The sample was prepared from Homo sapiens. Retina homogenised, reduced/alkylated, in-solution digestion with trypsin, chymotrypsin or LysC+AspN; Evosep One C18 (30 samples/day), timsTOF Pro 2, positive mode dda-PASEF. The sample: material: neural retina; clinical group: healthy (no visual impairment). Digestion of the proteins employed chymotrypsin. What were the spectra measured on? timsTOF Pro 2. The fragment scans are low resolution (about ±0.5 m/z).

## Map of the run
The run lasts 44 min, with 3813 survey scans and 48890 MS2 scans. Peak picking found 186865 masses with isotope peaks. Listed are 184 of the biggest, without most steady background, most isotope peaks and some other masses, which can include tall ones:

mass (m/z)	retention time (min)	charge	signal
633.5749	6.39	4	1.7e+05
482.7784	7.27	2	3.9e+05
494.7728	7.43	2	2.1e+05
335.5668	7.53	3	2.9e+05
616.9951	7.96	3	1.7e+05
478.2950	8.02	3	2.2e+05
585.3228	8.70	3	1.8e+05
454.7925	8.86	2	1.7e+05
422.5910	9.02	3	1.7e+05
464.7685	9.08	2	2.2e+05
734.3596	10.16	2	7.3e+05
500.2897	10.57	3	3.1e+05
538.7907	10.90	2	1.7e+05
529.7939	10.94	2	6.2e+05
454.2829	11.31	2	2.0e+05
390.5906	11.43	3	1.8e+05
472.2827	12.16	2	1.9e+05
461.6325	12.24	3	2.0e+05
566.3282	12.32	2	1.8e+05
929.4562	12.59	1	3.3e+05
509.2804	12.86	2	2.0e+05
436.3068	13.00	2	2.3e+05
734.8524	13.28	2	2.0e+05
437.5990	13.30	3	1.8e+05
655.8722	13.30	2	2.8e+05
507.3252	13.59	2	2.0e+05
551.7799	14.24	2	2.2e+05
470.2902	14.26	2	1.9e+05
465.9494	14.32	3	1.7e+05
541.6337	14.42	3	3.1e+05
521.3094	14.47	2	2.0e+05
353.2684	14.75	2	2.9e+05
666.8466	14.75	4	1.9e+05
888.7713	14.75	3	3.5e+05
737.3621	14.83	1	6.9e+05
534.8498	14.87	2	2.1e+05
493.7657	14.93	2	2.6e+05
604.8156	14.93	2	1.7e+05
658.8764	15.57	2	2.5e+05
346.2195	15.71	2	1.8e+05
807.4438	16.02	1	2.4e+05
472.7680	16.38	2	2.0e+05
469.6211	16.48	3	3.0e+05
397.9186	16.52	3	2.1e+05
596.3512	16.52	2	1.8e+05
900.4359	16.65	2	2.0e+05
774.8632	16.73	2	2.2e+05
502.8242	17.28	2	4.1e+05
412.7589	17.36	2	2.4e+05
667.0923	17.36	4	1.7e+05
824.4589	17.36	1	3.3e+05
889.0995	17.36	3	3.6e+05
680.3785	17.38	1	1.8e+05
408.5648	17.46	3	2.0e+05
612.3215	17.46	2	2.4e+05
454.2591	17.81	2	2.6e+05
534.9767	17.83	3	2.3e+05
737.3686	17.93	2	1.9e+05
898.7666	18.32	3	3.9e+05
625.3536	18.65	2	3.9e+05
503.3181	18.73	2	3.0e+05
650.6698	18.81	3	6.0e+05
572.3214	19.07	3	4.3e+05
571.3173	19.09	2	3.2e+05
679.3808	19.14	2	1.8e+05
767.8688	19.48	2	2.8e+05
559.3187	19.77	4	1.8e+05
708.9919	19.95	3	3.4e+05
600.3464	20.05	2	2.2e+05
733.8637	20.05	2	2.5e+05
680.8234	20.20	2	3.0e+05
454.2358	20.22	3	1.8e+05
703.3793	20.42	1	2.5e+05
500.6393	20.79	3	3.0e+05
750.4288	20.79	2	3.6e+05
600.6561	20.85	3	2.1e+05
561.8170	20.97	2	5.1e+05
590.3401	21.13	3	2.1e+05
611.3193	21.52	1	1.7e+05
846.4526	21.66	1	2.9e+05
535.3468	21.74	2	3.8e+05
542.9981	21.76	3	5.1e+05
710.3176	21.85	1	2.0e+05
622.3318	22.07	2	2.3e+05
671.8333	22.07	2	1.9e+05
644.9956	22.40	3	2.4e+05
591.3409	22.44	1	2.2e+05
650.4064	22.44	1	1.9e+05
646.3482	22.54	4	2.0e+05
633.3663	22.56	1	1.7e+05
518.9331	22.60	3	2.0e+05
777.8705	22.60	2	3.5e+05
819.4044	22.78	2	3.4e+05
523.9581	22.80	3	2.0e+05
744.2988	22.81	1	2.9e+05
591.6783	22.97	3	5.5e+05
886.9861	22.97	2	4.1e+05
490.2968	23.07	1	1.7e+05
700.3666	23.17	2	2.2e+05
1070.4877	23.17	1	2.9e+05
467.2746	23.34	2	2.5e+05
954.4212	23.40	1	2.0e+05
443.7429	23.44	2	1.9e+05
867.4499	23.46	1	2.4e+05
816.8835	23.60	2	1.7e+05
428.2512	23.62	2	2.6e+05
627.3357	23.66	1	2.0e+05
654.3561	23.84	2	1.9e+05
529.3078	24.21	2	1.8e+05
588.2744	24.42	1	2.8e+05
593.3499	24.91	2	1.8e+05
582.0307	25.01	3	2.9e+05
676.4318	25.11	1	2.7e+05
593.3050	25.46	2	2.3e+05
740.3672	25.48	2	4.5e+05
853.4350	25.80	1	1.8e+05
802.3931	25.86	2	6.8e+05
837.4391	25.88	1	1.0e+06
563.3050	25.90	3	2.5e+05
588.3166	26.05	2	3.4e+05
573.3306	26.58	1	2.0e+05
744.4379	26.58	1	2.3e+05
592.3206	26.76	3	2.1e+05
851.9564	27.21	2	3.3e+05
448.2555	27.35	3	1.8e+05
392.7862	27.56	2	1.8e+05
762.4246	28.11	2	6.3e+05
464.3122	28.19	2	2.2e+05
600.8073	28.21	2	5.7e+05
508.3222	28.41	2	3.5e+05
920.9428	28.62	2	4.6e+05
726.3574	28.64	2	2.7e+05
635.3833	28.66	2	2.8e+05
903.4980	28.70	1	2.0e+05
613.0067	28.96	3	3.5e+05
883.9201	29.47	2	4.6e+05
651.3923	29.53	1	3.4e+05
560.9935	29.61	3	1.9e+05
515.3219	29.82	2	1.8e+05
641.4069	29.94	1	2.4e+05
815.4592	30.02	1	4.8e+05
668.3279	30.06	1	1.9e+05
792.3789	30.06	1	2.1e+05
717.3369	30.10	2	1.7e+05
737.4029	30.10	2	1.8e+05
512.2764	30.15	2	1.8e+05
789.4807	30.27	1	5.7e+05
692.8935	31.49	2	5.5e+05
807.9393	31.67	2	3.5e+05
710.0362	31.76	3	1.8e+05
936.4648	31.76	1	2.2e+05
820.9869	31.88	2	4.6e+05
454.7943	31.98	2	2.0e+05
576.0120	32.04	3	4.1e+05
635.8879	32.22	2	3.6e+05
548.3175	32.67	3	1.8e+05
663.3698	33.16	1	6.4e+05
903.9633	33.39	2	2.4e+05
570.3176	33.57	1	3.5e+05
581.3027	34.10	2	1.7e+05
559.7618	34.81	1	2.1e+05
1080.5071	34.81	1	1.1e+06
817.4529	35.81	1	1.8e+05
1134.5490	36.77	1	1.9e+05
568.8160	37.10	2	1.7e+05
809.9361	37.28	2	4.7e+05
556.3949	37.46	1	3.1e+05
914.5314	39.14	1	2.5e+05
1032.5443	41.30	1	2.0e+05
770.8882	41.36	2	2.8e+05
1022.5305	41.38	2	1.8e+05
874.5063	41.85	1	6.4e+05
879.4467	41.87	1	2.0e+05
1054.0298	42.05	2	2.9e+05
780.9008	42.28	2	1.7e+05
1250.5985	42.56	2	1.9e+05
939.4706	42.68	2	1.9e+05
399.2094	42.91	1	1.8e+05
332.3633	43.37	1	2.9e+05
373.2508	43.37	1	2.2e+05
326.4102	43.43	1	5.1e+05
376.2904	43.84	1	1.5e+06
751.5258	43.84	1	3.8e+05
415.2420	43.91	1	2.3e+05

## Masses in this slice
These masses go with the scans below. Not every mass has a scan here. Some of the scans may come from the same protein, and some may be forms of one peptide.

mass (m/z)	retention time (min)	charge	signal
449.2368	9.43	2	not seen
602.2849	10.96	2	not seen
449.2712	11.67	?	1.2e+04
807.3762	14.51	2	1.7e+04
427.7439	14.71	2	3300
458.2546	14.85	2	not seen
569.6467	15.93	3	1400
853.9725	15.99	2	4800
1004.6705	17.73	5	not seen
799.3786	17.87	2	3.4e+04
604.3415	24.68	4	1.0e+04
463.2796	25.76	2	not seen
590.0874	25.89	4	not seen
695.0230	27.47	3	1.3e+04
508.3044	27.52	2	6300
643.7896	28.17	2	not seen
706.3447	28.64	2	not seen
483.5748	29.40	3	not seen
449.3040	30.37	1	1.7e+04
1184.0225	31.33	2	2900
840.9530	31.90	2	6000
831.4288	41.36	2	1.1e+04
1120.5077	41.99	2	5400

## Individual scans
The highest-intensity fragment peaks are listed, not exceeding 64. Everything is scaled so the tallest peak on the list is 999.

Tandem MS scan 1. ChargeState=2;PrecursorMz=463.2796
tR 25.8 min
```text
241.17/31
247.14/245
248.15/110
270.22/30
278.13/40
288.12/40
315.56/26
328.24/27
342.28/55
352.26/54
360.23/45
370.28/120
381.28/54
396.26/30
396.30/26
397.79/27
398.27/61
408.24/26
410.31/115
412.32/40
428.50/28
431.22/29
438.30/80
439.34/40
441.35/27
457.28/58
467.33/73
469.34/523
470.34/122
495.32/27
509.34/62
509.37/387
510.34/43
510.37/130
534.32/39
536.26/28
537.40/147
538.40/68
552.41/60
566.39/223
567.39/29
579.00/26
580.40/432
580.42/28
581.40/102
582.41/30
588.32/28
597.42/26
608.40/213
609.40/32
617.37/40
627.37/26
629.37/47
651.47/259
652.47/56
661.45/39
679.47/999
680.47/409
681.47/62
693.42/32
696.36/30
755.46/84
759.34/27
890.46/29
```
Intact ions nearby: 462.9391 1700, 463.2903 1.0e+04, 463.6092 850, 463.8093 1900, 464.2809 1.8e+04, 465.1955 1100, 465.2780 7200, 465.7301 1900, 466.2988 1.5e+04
Suggested sequence: VAKAVPLPM
Conf.: near certain, 99%
Source protein: Phytanoyl-CoA hydroxylase-interacting protein-like (PHYHIPL, Q96FC7) (or a close relative)
Fragment assignments:
247.14,y2
360.23,y3
457.28,y4
627.37,y6
755.46,y7
370.28,b4
469.34,b5
566.39,b6
679.47,b7
352.26,b4-H2O
661.45,b7-H2O
441.35,a5
651.47,a7
470.34,b5 M+1
567.39,b6 M+1
680.47,b7 M+1

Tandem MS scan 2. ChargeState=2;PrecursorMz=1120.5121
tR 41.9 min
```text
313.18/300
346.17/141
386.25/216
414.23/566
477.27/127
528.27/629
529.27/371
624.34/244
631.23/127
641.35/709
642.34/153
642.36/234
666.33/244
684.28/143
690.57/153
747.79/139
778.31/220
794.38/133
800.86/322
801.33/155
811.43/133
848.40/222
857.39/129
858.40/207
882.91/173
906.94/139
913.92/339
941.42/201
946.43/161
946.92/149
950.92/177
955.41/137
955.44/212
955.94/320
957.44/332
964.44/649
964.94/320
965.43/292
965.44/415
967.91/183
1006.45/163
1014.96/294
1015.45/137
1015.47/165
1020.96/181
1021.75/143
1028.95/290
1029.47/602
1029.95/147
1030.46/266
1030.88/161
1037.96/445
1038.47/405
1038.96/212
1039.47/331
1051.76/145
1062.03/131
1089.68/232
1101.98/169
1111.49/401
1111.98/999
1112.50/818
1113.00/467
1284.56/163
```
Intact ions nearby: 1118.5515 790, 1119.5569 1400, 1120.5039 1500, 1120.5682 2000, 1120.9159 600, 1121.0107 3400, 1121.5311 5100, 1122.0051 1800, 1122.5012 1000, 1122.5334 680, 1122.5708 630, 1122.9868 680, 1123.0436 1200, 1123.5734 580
Suggested sequence: HLASEQGSFDGGDQGILNTFF
Conf.: very likely, 90%
Source protein: Glycogenin-1 (GYG1, P46976)
Fragment assignments:
313.18,y2
414.23,y3
528.27,y4
641.35,y5
811.43,y7
666.33,b6
957.44,b9
913.92,b18^2
964.44,b19^2
1037.96,b20^2
624.34,y5-NH3
1284.56,b13-NH3
642.34,y5 M+1

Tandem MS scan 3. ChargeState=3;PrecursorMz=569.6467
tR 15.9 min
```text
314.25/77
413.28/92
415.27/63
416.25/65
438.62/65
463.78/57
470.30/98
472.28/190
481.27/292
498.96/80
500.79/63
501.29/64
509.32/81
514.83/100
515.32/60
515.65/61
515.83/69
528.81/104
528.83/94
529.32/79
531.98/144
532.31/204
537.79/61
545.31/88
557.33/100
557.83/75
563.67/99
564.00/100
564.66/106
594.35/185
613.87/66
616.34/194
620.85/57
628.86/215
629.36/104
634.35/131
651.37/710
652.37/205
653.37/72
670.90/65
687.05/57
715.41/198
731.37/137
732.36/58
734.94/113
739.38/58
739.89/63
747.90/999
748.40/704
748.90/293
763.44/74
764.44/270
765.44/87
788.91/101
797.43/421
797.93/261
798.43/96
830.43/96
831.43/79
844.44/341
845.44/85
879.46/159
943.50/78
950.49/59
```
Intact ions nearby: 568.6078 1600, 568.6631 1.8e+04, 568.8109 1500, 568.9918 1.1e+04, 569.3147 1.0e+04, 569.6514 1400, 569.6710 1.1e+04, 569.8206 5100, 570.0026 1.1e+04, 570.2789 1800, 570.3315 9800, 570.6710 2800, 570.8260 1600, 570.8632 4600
Suggested sequence: IVGKKC(+57.02)AADLGLNKGY
Conf.: near certain, 99%
Source protein: Adenosine 5'-monophosphoramidase HINT1 (HINT1, P49773)
Fragment assignments:
481.27,y4
594.35,y5
651.37,y6
764.44,y7
879.46,y8
950.49,y9
747.90,y14^2
797.43,y15^2
532.31,y15^3
943.50,b9
472.28,b9^2
528.81,b10^2
557.33,b11^2
613.87,b12^2
670.90,b13^2
734.94,b14^2
763.44,b15^2
634.35,y6-NH3
509.32,b5-NH3 or b15^3
564.00,precursor-H2O^3
652.37,y6 M+1
765.44,y7 M+1

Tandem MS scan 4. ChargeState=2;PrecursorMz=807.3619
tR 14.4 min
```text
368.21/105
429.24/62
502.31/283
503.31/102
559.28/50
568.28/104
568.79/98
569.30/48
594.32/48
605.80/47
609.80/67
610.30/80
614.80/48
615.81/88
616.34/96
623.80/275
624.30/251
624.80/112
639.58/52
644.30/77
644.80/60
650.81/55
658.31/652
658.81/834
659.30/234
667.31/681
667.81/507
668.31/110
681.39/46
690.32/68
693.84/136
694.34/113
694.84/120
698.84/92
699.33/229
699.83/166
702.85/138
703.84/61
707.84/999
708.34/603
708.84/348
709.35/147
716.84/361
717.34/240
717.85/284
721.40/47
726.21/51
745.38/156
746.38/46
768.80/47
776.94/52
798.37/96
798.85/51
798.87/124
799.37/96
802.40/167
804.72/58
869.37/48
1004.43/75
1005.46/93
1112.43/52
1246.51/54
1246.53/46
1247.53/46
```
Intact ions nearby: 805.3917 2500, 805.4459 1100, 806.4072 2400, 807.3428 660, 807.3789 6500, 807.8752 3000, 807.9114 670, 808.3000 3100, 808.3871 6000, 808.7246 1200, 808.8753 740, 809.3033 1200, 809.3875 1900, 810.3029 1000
Suggested sequence: RM(+15.99)VVNEGSDGGQSVY
Conf.: near certain, 99%
Source protein: Adenosine 5'-monophosphoramidase HINT1 (HINT1, P49773)
Fragment assignments:
368.21,y3
610.30,y6
869.37,y9
1112.43,y11
502.31,b4
616.34,b5
745.38,b6
802.40,b7
1004.43,b9
1246.51,b12
623.80,b12^2
667.31,b13^2
716.84,b14^2
717.34,a6
798.37,precursor-H2O^2
503.31,b4 M+1
746.38,b6 M+1

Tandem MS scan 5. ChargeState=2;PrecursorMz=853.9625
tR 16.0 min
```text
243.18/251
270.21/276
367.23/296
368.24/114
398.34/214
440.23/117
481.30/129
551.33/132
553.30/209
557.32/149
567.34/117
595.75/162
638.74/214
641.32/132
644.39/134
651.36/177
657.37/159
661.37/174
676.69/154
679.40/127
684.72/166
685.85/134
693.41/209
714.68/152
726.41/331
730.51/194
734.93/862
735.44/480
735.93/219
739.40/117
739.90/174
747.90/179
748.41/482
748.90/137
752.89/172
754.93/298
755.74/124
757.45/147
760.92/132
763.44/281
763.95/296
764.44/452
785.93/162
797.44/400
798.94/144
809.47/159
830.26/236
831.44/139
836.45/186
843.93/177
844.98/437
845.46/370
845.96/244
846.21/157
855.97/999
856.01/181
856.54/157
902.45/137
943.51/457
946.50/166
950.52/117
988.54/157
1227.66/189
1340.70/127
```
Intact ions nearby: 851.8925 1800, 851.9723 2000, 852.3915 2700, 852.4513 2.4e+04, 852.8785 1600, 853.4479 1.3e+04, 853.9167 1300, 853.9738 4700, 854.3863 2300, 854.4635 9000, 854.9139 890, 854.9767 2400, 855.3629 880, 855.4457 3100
The same neutral mass as scan 3, in a different charge state and at about the same time. Recurring here: that scan's b9, b14^2, y4, y6, y7, y9, y14^2 and y15^2.
Suggested sequence: IVGKKC(+57.02)AADLGLNKGY
Conf.: near certain, 99%
Source protein: Adenosine 5'-monophosphoramidase HINT1 (HINT1, P49773)
Fragment assignments:
367.23,y3
481.30,y4
651.36,y6
764.44,y7
440.23,y8^2
950.52,y9
747.90,y14^2
797.44,y15^2
270.21,b3
398.34,b4
757.45,b7
943.51,b9
1340.70,b13
734.93,b14^2
739.40,b7-H2O
844.98,precursor-H2O^2

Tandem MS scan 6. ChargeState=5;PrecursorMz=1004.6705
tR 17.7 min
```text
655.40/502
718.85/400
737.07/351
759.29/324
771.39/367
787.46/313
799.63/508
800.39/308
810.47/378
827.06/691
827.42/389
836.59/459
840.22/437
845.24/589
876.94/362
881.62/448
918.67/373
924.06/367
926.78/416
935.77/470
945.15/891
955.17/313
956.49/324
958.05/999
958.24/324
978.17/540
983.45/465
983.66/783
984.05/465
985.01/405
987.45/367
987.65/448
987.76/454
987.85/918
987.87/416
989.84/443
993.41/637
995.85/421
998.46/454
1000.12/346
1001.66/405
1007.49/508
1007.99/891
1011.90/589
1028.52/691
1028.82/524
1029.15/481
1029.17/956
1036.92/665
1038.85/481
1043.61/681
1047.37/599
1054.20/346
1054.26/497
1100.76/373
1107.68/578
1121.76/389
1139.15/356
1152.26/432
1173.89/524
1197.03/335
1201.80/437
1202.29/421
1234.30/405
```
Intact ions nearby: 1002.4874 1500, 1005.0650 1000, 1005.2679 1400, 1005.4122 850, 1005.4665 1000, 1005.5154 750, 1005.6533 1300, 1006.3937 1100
Suggested sequence: no reliable match

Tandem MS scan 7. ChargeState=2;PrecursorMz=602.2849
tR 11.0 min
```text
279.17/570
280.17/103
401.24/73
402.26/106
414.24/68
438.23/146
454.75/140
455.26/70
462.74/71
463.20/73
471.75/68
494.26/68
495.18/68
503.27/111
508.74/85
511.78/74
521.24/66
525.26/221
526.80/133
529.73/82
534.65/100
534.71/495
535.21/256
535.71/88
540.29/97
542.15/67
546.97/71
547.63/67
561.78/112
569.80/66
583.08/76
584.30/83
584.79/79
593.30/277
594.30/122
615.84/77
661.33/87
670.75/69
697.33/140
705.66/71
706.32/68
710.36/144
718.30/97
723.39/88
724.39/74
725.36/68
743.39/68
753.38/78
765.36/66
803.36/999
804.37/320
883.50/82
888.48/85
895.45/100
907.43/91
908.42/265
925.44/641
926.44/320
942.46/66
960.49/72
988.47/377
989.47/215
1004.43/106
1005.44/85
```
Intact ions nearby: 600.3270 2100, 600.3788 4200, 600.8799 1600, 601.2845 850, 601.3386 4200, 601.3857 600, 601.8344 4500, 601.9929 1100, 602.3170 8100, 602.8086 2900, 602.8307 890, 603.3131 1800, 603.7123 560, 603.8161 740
Suggested sequence: NTGKPPQDSPY
Conf.: near certain, 99%
Source protein: Phytanoyl-CoA hydroxylase-interacting protein-like (PHYHIPL, Q96FC7)
Fragment assignments:
279.17,y2
803.36,y7
988.47,y9
401.24,b4
723.39,b7
925.44,b9
907.43,b9-H2O
908.42,b9-NH3
1004.43,b10-H2O
593.30,precursor-H2O^2
804.37,y7 M+1
926.44,b9 M+1
989.47,y9 M+1

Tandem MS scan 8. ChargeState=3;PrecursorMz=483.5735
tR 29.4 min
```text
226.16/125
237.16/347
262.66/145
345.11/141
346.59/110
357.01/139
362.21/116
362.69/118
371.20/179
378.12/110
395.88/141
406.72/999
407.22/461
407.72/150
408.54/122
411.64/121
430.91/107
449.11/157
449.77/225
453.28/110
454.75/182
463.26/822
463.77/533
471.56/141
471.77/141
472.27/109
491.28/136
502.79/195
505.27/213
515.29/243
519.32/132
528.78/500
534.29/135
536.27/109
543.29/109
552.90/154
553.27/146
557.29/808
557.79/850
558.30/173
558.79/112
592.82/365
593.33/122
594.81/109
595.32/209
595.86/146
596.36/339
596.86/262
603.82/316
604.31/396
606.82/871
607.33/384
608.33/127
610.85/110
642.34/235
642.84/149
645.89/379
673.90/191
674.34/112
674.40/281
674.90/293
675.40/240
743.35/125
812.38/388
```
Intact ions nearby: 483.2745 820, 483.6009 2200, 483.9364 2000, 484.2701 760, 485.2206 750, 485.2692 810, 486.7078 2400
Suggested sequence: RFGENHAIMGVAF
Conf.: near certain, 99%
Source protein: Rhodopsin (RHO, P08100)
Fragment assignments:
237.16,y2
604.31,b5
371.20,b6^2
812.38,b7
406.72,b7^2
463.26,b8^2
528.78,b9^2
557.29,b10^2
606.82,b11^2
642.34,b12^2

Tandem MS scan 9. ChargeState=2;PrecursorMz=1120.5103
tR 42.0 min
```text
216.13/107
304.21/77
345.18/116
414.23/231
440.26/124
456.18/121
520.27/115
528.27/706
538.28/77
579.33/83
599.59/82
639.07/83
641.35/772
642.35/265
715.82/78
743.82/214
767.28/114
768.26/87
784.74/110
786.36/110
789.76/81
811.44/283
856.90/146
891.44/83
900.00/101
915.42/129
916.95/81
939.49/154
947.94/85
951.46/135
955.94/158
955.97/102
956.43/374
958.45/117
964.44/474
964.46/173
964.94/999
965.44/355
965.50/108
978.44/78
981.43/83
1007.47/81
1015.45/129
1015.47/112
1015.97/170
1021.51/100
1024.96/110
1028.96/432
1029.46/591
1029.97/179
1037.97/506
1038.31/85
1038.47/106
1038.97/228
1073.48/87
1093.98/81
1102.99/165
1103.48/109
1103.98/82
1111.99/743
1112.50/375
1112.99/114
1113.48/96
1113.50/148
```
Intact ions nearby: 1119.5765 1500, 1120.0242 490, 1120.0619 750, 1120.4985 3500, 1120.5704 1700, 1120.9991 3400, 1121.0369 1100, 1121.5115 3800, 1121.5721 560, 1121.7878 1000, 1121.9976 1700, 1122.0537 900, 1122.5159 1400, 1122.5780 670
The same precursor as scan 2 and at about the same time. The peaks in common include scan 2's b19^2, b20^2, y3, y4, y5 and y7.
Suggested sequence: HLASEQGSFDGGDQGILNTFF
Conf.: near certain, 99%
Source protein: Glycogenin-1 (GYG1, P46976)
Fragment assignments:
414.23,y3
528.27,y4
641.35,y5
811.44,y7
538.28,b5
964.94,b19^2
1037.97,b20^2
304.21,b3-H2O
520.27,b5-H2O
939.49,y8 or b9-H2O
1111.99,precursor-H2O^2
642.35,y5 M+1

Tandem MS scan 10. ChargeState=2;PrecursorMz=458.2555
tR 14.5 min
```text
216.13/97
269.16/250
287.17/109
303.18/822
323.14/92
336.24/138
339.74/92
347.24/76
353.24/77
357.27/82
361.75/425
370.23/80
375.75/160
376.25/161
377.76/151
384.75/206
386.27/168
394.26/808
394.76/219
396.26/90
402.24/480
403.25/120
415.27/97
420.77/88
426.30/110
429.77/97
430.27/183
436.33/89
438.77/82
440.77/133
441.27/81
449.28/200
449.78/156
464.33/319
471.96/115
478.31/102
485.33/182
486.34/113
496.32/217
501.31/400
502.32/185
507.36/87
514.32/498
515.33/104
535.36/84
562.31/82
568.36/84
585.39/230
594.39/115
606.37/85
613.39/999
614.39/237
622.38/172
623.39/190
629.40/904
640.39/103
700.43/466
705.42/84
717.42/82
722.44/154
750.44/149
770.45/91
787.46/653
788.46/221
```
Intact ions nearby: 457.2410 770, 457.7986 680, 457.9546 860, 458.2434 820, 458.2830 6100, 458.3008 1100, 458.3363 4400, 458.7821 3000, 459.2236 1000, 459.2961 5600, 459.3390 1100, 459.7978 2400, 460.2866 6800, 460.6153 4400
Suggested sequence: GASAKVVHF
Conf.: near certain, 99%
Source protein: Glycogenin-1 (GYG1, P46976)
Fragment assignments:
303.18,y2
402.24,y3
501.31,y4
629.40,y5
700.43,y6
787.46,y7
394.26,y7^2
429.77,y8^2
216.13,b3
287.17,b4
415.27,b5
514.32,b6
613.39,b7
750.44,b8
770.45,y7-NH3
269.16,b4-H2O
496.32,b6-H2O
449.28,precursor-H2O^2
403.25,y3 M+1
515.33,b6 M+1
614.39,b7 M+1
788.46,y7 M+1

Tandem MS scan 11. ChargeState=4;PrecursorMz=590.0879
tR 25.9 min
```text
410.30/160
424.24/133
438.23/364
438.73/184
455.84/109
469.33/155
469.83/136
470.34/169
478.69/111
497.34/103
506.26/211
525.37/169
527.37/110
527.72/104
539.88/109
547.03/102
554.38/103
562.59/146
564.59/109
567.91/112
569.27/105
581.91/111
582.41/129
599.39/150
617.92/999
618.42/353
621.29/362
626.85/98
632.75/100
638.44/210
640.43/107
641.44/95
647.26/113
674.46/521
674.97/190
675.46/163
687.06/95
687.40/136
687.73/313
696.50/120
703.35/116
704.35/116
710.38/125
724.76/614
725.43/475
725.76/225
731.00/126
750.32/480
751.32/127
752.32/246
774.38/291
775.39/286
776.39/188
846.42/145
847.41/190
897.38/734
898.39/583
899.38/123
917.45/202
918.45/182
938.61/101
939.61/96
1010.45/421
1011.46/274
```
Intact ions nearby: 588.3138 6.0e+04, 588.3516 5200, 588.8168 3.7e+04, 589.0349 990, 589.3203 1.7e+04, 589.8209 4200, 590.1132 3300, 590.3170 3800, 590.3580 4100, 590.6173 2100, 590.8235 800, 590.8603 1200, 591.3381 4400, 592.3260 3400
Suggested sequence: GKIIRKEIPAKIIFEDDRCL
Conf.: near certain, 99%
Source protein: Adenosine 5'-monophosphoramidase HINT1 (HINT1, P49773)
Fragment assignments:
506.26,y4
621.29,y5
750.32,y6
897.38,y7
1010.45,y8
710.38,y12^2
724.76,y18^3
696.50,b6
938.61,b8
469.83,b8^2
617.92,b11^2
674.46,b12^2
731.00,b13^2
751.32,y6 M+1
1011.46,y8 M+1

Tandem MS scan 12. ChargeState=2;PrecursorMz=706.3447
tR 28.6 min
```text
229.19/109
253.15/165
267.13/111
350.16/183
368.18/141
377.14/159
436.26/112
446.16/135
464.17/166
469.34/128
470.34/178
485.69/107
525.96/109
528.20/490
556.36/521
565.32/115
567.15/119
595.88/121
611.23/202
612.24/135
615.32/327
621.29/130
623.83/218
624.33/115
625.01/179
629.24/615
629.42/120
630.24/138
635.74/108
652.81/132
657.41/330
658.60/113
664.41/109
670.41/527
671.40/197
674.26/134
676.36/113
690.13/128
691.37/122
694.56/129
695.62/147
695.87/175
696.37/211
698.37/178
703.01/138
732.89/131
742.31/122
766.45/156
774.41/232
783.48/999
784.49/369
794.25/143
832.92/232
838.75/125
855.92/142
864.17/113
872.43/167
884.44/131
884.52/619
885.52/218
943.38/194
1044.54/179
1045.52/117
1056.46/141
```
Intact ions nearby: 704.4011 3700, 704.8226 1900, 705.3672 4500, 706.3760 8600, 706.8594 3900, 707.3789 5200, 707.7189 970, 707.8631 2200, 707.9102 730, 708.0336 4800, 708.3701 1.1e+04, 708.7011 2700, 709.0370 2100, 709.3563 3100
Suggested sequence: NIKISNITC(+57.02)DSF
Conf.: near certain, 99%
Source protein: Phytanoyl-CoA hydroxylase-interacting protein-like (PHYHIPL, Q96FC7)
Fragment assignments:
253.15,y2
368.18,y3
528.20,y4
629.24,y5
742.31,y6
943.38,y8
1056.46,y9
469.34,b4
556.36,b5
670.41,b6
783.48,b7
884.52,b8
1044.54,b9
350.16,y3-H2O
611.23,y5-H2O
766.45,b7-NH3
671.40,b6 M+1
784.49,b7 M+1
885.52,b8 M+1
1045.52,b9 M+1

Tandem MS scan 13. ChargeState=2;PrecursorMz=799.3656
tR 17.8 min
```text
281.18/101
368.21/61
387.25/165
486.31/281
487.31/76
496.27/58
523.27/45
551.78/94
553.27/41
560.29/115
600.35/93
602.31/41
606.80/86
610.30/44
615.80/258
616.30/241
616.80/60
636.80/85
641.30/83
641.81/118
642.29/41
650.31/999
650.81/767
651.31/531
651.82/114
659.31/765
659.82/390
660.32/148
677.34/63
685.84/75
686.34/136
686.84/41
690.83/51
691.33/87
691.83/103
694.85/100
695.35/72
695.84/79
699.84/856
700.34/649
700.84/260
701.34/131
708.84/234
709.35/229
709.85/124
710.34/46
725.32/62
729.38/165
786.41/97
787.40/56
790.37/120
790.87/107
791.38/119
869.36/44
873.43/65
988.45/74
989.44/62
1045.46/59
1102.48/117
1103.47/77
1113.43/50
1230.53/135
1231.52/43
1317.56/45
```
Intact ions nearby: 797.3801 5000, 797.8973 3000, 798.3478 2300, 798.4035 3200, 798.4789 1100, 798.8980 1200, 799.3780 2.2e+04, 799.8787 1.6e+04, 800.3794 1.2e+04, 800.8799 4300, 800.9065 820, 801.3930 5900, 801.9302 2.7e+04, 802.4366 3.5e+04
Relative to scan 4, the neutral mass is about 15.99 Da lighter. Shared peaks include scan 4's y3, y6 and y9. Shifted by that mass: scan 4's b4 to 486.31, b5 to 600.35, b6 to 729.38, b7 to 786.41, b9 to 988.45.
Suggested sequence: RMVVNEGSDGGQSVY
Conf.: near certain, 99%
Source protein: Adenosine 5'-monophosphoramidase HINT1 (HINT1, P49773)
Fragment assignments:
281.18,y2
368.21,y3
496.27,y4
553.27,y5
610.30,y6
725.32,y7
869.36,y9
387.25,b3
486.31,b4
600.35,b5
729.38,b6
786.41,b7
873.43,b8
988.45,b9
1045.46,b10
523.27,b10^2
1102.48,b11
551.78,b11^2
1230.53,b12
615.80,b12^2
1317.56,b13
659.31,b13^2
708.84,b14^2
650.31,b13-H2O^2
699.84,b14-H2O^2
790.37,precursor-H2O^2
487.31,b4 M+1
787.40,b7 M+1
1103.47,b11 M+1
1231.52,b12 M+1

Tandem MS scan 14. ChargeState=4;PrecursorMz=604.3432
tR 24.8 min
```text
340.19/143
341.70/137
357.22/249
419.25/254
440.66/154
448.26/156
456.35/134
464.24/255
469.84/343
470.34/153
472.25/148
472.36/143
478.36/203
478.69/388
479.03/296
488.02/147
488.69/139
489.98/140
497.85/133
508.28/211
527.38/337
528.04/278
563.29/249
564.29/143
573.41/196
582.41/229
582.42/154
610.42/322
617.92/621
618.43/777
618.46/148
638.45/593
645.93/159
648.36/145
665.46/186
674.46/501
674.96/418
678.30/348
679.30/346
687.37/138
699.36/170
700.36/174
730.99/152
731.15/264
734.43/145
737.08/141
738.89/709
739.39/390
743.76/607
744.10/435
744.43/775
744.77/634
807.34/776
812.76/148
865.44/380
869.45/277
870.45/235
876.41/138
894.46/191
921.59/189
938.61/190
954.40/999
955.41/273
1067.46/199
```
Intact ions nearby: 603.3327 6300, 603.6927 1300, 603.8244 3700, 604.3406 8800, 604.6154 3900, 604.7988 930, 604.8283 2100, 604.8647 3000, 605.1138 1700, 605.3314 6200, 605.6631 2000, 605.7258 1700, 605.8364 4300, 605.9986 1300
Relative to scan 11, this peptide measures about 57.02 Da heavier. The peaks in common include scan 11's b8, b8^2, b11^2, b12^2 and b13^2. Shifted by that mass: that scan's y4 to 563.29, y5 to 678.30, y6 to 807.34, y7 to 954.40, y8 to 1067.46.
Suggested sequence: GKIIRKEIPAKIIFEDDRC(+57.02)L
Conf.: near certain, 99%
Source protein: Adenosine 5'-monophosphoramidase HINT1 (HINT1, P49773)
Fragment assignments:
448.26,y3
563.29,y4
678.30,y5
807.34,y6
954.40,y7
1067.46,y8
738.89,y12^2
743.76,y18^3
938.61,b8
469.84,b8^2
617.92,b11^2
674.46,b12^2
731.15,b13^2
921.59,b8-NH3
955.41,y7 M+1

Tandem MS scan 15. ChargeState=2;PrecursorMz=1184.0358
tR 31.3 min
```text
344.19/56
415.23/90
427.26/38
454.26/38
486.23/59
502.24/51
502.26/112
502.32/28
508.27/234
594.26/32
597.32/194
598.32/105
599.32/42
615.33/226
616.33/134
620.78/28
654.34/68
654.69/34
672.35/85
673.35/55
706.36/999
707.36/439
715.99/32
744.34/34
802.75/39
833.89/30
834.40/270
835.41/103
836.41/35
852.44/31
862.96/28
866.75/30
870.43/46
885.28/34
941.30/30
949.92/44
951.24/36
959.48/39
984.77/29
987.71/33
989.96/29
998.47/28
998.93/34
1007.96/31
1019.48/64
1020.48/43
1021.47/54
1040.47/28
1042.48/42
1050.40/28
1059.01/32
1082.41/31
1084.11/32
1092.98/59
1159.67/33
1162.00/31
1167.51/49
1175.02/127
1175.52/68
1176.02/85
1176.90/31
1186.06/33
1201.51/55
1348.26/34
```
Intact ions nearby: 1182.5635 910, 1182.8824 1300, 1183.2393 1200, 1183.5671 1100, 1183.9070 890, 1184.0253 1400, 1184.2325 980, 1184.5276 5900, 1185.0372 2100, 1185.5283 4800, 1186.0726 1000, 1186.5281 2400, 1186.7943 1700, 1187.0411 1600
Suggested sequence: SQQASLGPTSDEFGQQPTGPTSF
Conf.: near certain, 99%
Source protein: Synaptoporin (SYNPR, Q8TBG9)
Fragment assignments:
508.27,y5
706.36,y7
834.40,y8
1019.48,y10
344.19,b3
415.23,b4
502.26,b5
615.33,b6
672.35,b7
870.43,b9
1201.51,b12
597.32,b6-H2O
654.34,b7-H2O
852.44,b9-H2O
1175.02,precursor-H2O^2
707.36,y7 M+1
835.41,y8 M+1
1020.48,y10 M+1

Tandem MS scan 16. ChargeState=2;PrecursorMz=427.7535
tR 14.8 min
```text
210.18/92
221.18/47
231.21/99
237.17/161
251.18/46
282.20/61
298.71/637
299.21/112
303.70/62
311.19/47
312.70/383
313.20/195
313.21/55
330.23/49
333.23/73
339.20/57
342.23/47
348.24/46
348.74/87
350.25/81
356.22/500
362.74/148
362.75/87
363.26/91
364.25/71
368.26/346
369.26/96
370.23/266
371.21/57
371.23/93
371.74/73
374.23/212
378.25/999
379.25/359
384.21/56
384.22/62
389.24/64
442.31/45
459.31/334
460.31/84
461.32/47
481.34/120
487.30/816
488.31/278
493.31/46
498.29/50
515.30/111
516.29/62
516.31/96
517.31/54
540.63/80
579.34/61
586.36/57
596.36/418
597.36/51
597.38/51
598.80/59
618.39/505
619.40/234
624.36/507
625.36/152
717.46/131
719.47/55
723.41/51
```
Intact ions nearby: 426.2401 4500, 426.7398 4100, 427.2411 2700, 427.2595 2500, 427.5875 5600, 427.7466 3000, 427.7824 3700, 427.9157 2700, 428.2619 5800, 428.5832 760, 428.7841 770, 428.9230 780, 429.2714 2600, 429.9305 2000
Suggested sequence: HVHLHVL
Conf.: near certain, 99%
Source protein: Adenosine 5'-monophosphoramidase HINT1 (HINT1, P49773) (or a close relative)
Fragment assignments:
231.21,y2
368.26,y3
481.34,y4
618.39,y5
717.46,y6
237.17,b2
374.23,b3
487.30,b4
624.36,b5
312.70,b5^2
723.41,b6
350.25,y3-H2O
356.22,b3-H2O
369.26,y3 M+1
488.31,b4 M+1
619.40,y5 M+1
625.36,b5 M+1

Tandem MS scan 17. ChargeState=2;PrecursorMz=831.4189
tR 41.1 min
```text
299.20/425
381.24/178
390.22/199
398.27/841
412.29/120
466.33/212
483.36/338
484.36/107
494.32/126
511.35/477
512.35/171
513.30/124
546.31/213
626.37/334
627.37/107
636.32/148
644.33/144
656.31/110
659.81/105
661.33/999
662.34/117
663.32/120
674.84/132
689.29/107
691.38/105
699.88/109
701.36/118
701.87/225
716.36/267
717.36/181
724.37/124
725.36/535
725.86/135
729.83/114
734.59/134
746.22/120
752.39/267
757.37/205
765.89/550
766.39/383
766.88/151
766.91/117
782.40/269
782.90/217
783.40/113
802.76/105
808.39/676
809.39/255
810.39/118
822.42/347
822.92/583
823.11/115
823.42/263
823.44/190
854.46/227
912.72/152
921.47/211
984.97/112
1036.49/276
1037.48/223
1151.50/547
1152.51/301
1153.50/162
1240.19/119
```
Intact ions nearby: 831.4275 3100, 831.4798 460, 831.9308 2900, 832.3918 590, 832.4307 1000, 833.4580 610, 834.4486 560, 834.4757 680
Suggested sequence: VLANIDDLFDREEL
Conf.: near certain, 99%
Source protein: Glycogenin-1 (GYG1, P46976)
Fragment assignments:
390.22,y3
546.31,y4
661.33,y5
808.39,y6
921.47,y7
1036.49,y8
1151.50,y9
725.36,y12^2
398.27,b4
511.35,b5
626.37,b6
854.46,b8
765.89,b13^2
644.33,y5-NH3
381.24,b4-NH3
494.32,b5-NH3
724.37,b7-NH3
483.36,a5
822.42,precursor-H2O^2
512.35,b5 M+1
627.37,b6 M+1
662.34,y5 M+1
809.39,y6 M+1
1037.48,y8 M+1
1152.51,y9 M+1

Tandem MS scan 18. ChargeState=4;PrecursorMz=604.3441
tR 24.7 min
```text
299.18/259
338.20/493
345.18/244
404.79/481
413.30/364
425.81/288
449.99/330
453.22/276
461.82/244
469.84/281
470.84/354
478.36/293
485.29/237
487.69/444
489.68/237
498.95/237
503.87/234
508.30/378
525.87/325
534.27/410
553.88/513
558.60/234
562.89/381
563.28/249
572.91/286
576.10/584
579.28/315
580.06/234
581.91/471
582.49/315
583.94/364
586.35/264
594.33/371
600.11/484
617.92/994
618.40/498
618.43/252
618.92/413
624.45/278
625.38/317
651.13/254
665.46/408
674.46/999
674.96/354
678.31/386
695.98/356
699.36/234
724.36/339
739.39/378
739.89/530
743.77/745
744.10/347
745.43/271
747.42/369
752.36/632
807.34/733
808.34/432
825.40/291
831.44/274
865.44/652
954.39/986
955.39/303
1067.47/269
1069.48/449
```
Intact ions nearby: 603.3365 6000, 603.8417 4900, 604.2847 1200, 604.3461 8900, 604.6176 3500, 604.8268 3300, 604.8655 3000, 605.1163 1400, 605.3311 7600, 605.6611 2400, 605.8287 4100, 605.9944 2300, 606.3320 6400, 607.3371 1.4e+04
Same precursor as scan 14 and at about the same time. Recurring here: that scan's b11^2, b12^2, y4, y5, y6, y7, y8 and y18^3.
Suggested sequence: GKIIRKEIPAKIIFEDDRC(+57.02)L
Conf.: near certain, 99%
Source protein: Adenosine 5'-monophosphoramidase HINT1 (HINT1, P49773)
Fragment assignments:
563.28,y4
678.31,y5
807.34,y6
954.39,y7
1067.47,y8
744.10,y18^3
299.18,b3
825.40,b7
413.30,b7^2
469.84,b8^2
553.88,b10^2
617.92,b11^2
674.46,b12^2
600.11,precursor-H2O^4
808.34,y6 M+1
955.39,y7 M+1

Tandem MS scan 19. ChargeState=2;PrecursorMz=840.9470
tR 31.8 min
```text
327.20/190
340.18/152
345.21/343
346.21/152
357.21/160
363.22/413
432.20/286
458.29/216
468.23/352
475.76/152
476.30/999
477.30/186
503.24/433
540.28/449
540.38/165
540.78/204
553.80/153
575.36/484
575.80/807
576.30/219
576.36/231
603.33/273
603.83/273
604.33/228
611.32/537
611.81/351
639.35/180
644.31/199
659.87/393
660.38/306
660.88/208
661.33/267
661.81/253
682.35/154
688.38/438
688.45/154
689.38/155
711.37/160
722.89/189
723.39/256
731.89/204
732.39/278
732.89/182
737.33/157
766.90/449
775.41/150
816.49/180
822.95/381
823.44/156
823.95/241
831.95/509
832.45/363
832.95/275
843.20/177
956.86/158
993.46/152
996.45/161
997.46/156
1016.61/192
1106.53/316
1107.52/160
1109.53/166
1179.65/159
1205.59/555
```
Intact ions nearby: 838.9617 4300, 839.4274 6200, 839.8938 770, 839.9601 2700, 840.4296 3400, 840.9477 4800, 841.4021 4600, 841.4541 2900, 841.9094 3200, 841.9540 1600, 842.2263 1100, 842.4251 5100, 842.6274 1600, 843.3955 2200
Suggested sequence: TTNDAYAKGALVLGSSL
Conf.: very likely, 90%
Source protein: Glycogenin-1 (GYG1, P46976)
Fragment assignments:
363.22,y4
476.30,y5
575.36,y6
688.38,y7
816.49,y9
432.20,b4
503.24,b5
737.33,b7
993.46,b10
1106.53,b11
1205.59,b12
659.87,b13^2
345.21,y4-H2O
458.29,y5-H2O
831.95,precursor-H2O^2
477.30,y5 M+1
1107.52,b11 M+1

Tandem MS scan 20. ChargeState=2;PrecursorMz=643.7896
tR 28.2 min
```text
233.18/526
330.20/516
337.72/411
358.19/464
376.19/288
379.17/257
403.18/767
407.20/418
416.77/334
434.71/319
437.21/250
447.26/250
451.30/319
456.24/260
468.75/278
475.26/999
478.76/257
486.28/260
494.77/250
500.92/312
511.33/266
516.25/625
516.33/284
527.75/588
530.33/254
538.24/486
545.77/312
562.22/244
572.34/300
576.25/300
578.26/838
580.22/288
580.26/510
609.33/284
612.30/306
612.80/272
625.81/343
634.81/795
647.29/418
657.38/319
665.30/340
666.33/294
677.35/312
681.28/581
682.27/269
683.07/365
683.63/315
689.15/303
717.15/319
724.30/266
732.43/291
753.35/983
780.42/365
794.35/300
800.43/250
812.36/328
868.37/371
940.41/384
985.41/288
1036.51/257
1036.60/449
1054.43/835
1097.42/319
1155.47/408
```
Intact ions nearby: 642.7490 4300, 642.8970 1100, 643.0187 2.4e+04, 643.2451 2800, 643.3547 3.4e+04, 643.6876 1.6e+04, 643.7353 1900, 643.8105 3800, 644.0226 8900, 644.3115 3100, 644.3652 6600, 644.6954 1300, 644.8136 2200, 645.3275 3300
Suggested sequence: SKC(+57.02)VFMDADTL
Conf.: near certain, 99%
Source protein: Glycogenin-1 (GYG1, P46976)
Fragment assignments:
233.18,y2
665.30,y6
812.36,y7
376.19,b3
475.26,b4
753.35,b6
868.37,b7
1054.43,b9
1155.47,b10
516.33,y5-H2O
358.19,b3-H2O
1036.51,b9-H2O
447.26,a4
634.81,precursor-H2O^2

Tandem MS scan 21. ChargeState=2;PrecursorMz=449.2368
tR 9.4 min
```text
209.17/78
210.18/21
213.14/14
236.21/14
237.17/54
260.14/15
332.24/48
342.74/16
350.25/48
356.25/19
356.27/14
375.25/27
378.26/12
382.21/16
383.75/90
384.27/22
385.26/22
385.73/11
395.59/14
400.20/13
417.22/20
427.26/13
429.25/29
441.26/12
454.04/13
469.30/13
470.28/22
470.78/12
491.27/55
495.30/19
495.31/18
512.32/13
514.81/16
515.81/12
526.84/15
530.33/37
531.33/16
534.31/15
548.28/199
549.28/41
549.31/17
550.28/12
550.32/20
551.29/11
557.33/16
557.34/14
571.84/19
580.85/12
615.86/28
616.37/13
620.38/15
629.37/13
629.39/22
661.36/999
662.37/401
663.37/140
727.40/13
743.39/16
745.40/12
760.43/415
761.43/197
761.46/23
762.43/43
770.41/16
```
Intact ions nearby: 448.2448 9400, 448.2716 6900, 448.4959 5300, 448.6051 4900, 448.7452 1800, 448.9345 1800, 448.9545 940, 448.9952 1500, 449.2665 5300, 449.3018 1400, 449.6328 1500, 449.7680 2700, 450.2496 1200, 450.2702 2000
Suggested sequence: HVLGGRQM
Conf.: near certain, 99%
Source protein: Adenosine 5'-monophosphoramidase HINT1 (HINT1, P49773)
Fragment assignments:
491.27,y4
548.28,y5
661.36,y6
760.43,y7
237.17,b2
350.25,b3
417.22,y3-NH3
530.33,y5-H2O
332.24,b3-H2O
209.17,a2
531.33,y5-H2O M+1
549.28,y5 M+1
662.37,y6 M+1
761.43,y7 M+1

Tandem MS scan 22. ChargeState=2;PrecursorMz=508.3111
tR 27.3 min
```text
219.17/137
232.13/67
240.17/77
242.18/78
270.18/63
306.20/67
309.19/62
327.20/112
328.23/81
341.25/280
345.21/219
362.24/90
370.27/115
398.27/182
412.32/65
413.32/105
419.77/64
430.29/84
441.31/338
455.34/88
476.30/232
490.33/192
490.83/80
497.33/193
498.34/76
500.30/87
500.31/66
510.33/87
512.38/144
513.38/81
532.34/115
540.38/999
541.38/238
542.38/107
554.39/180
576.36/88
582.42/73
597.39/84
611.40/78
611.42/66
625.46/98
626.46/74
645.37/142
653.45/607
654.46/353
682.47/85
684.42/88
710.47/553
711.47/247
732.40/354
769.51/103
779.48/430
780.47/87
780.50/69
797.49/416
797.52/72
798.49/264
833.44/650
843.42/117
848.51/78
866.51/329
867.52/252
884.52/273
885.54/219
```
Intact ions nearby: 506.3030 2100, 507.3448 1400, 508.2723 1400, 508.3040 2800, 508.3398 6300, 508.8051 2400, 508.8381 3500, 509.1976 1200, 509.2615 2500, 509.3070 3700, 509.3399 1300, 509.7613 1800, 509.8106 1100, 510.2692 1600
Relative to scan 19, this peptide measures about 665.27 Da lighter. Recurring here: that scan's y5. Moved by the same mass: that scan's b10 to 328.23 (b4 here), b11 to 441.31 (b5 here), b12 to 540.38 (b6 here).
Suggested sequence: AKGALVLGSSL
Conf.: near certain, 99%
Source protein: Glycogenin-1 (GYG1, P46976)
Fragment assignments:
219.17,y2
306.20,y3
476.30,y5
328.23,b4
441.31,b5
540.38,b6
653.45,b7
710.47,b8
797.49,b9
884.52,b10
345.21,y4-H2O
240.17,b3-NH3
779.48,b9-H2O
866.51,b10-H2O
413.32,a5
512.38,a6
625.46,a7
682.47,a8
769.51,a9
541.38,b6 M+1
711.47,b8 M+1

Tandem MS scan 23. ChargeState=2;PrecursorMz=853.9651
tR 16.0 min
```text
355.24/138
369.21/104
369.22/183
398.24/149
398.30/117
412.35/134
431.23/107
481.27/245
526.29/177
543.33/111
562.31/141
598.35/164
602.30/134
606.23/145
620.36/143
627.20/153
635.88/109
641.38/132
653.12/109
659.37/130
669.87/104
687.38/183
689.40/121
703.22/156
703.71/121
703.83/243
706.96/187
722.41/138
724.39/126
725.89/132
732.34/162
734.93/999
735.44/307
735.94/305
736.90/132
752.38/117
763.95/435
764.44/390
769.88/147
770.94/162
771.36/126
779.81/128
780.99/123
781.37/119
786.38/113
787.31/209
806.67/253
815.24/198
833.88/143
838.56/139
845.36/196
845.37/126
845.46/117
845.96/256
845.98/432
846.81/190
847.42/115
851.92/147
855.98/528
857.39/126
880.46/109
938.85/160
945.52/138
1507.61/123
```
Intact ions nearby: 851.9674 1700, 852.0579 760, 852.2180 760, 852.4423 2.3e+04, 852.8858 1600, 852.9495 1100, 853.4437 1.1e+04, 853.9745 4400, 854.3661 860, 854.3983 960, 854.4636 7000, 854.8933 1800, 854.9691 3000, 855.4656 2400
Suggested sequence: no reliable match

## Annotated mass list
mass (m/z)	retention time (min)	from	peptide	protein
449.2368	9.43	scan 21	HVLGGRQM	HINT1
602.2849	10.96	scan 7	NTGKPPQDSPY	PHYHIPL
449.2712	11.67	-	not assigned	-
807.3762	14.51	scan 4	RM(+15.99)VVNEGSDGGQSVY	HINT1
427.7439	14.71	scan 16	HVHLHVL	HINT1 (or a close relative)
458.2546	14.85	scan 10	GASAKVVHF	GYG1
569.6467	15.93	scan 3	IVGKKC(+57.02)AADLGLNKGY	HINT1
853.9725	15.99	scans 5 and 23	IVGKKC(+57.02)AADLGLNKGY	HINT1
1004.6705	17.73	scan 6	not assigned	-
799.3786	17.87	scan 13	RMVVNEGSDGGQSVY	HINT1
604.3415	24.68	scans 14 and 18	GKIIRKEIPAKIIFEDDRC(+57.02)L	HINT1
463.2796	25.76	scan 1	VAKAVPLPM	PHYHIPL (or a close relative)
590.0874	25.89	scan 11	GKIIRKEIPAKIIFEDDRCL	HINT1
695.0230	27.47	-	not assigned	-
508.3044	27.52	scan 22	AKGALVLGSSL	GYG1
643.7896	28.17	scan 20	SKC(+57.02)VFMDADTL	GYG1
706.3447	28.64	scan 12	NIKISNITC(+57.02)DSF	PHYHIPL
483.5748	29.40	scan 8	RFGENHAIMGVAF	RHO
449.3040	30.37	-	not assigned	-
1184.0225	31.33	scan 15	SQQASLGPTSDEFGQQPTGPTSF	SYNPR
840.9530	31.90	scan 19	TTNDAYAKGALVLGSSL	GYG1
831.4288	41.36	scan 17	VLANIDDLFDREEL	GYG1
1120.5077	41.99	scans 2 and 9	HLASEQGSFDGGDQGILNTFF	GYG1

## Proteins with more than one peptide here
- Scans 1, 7 and 12: 3 peptides of Phytanoyl-CoA hydroxylase-interacting protein-like (PHYHIPL, Q96FC7). These scans cover residues 55-66, 108-116 and 237-247 of its 376 residues. 1 of the peptides could also come from a close relative.
- Scans 2, 9, 10, 17, 19, 20 and 22: 6 peptides of Glycogenin-1 (GYG1, P46976). These scans cover residues 10-26, 96-120, 151-171 and 205-213 of its 350 residues.
- Scans 3, 4, 5, 11, 13, 14, 16, 18 and 21: 5 peptides of Adenosine 5'-monophosphoramidase HINT1 (HINT1, P49773). These scans cover residues 20-39 and 79-121 of its 126 residues. 1 of the peptides could also come from a close relative.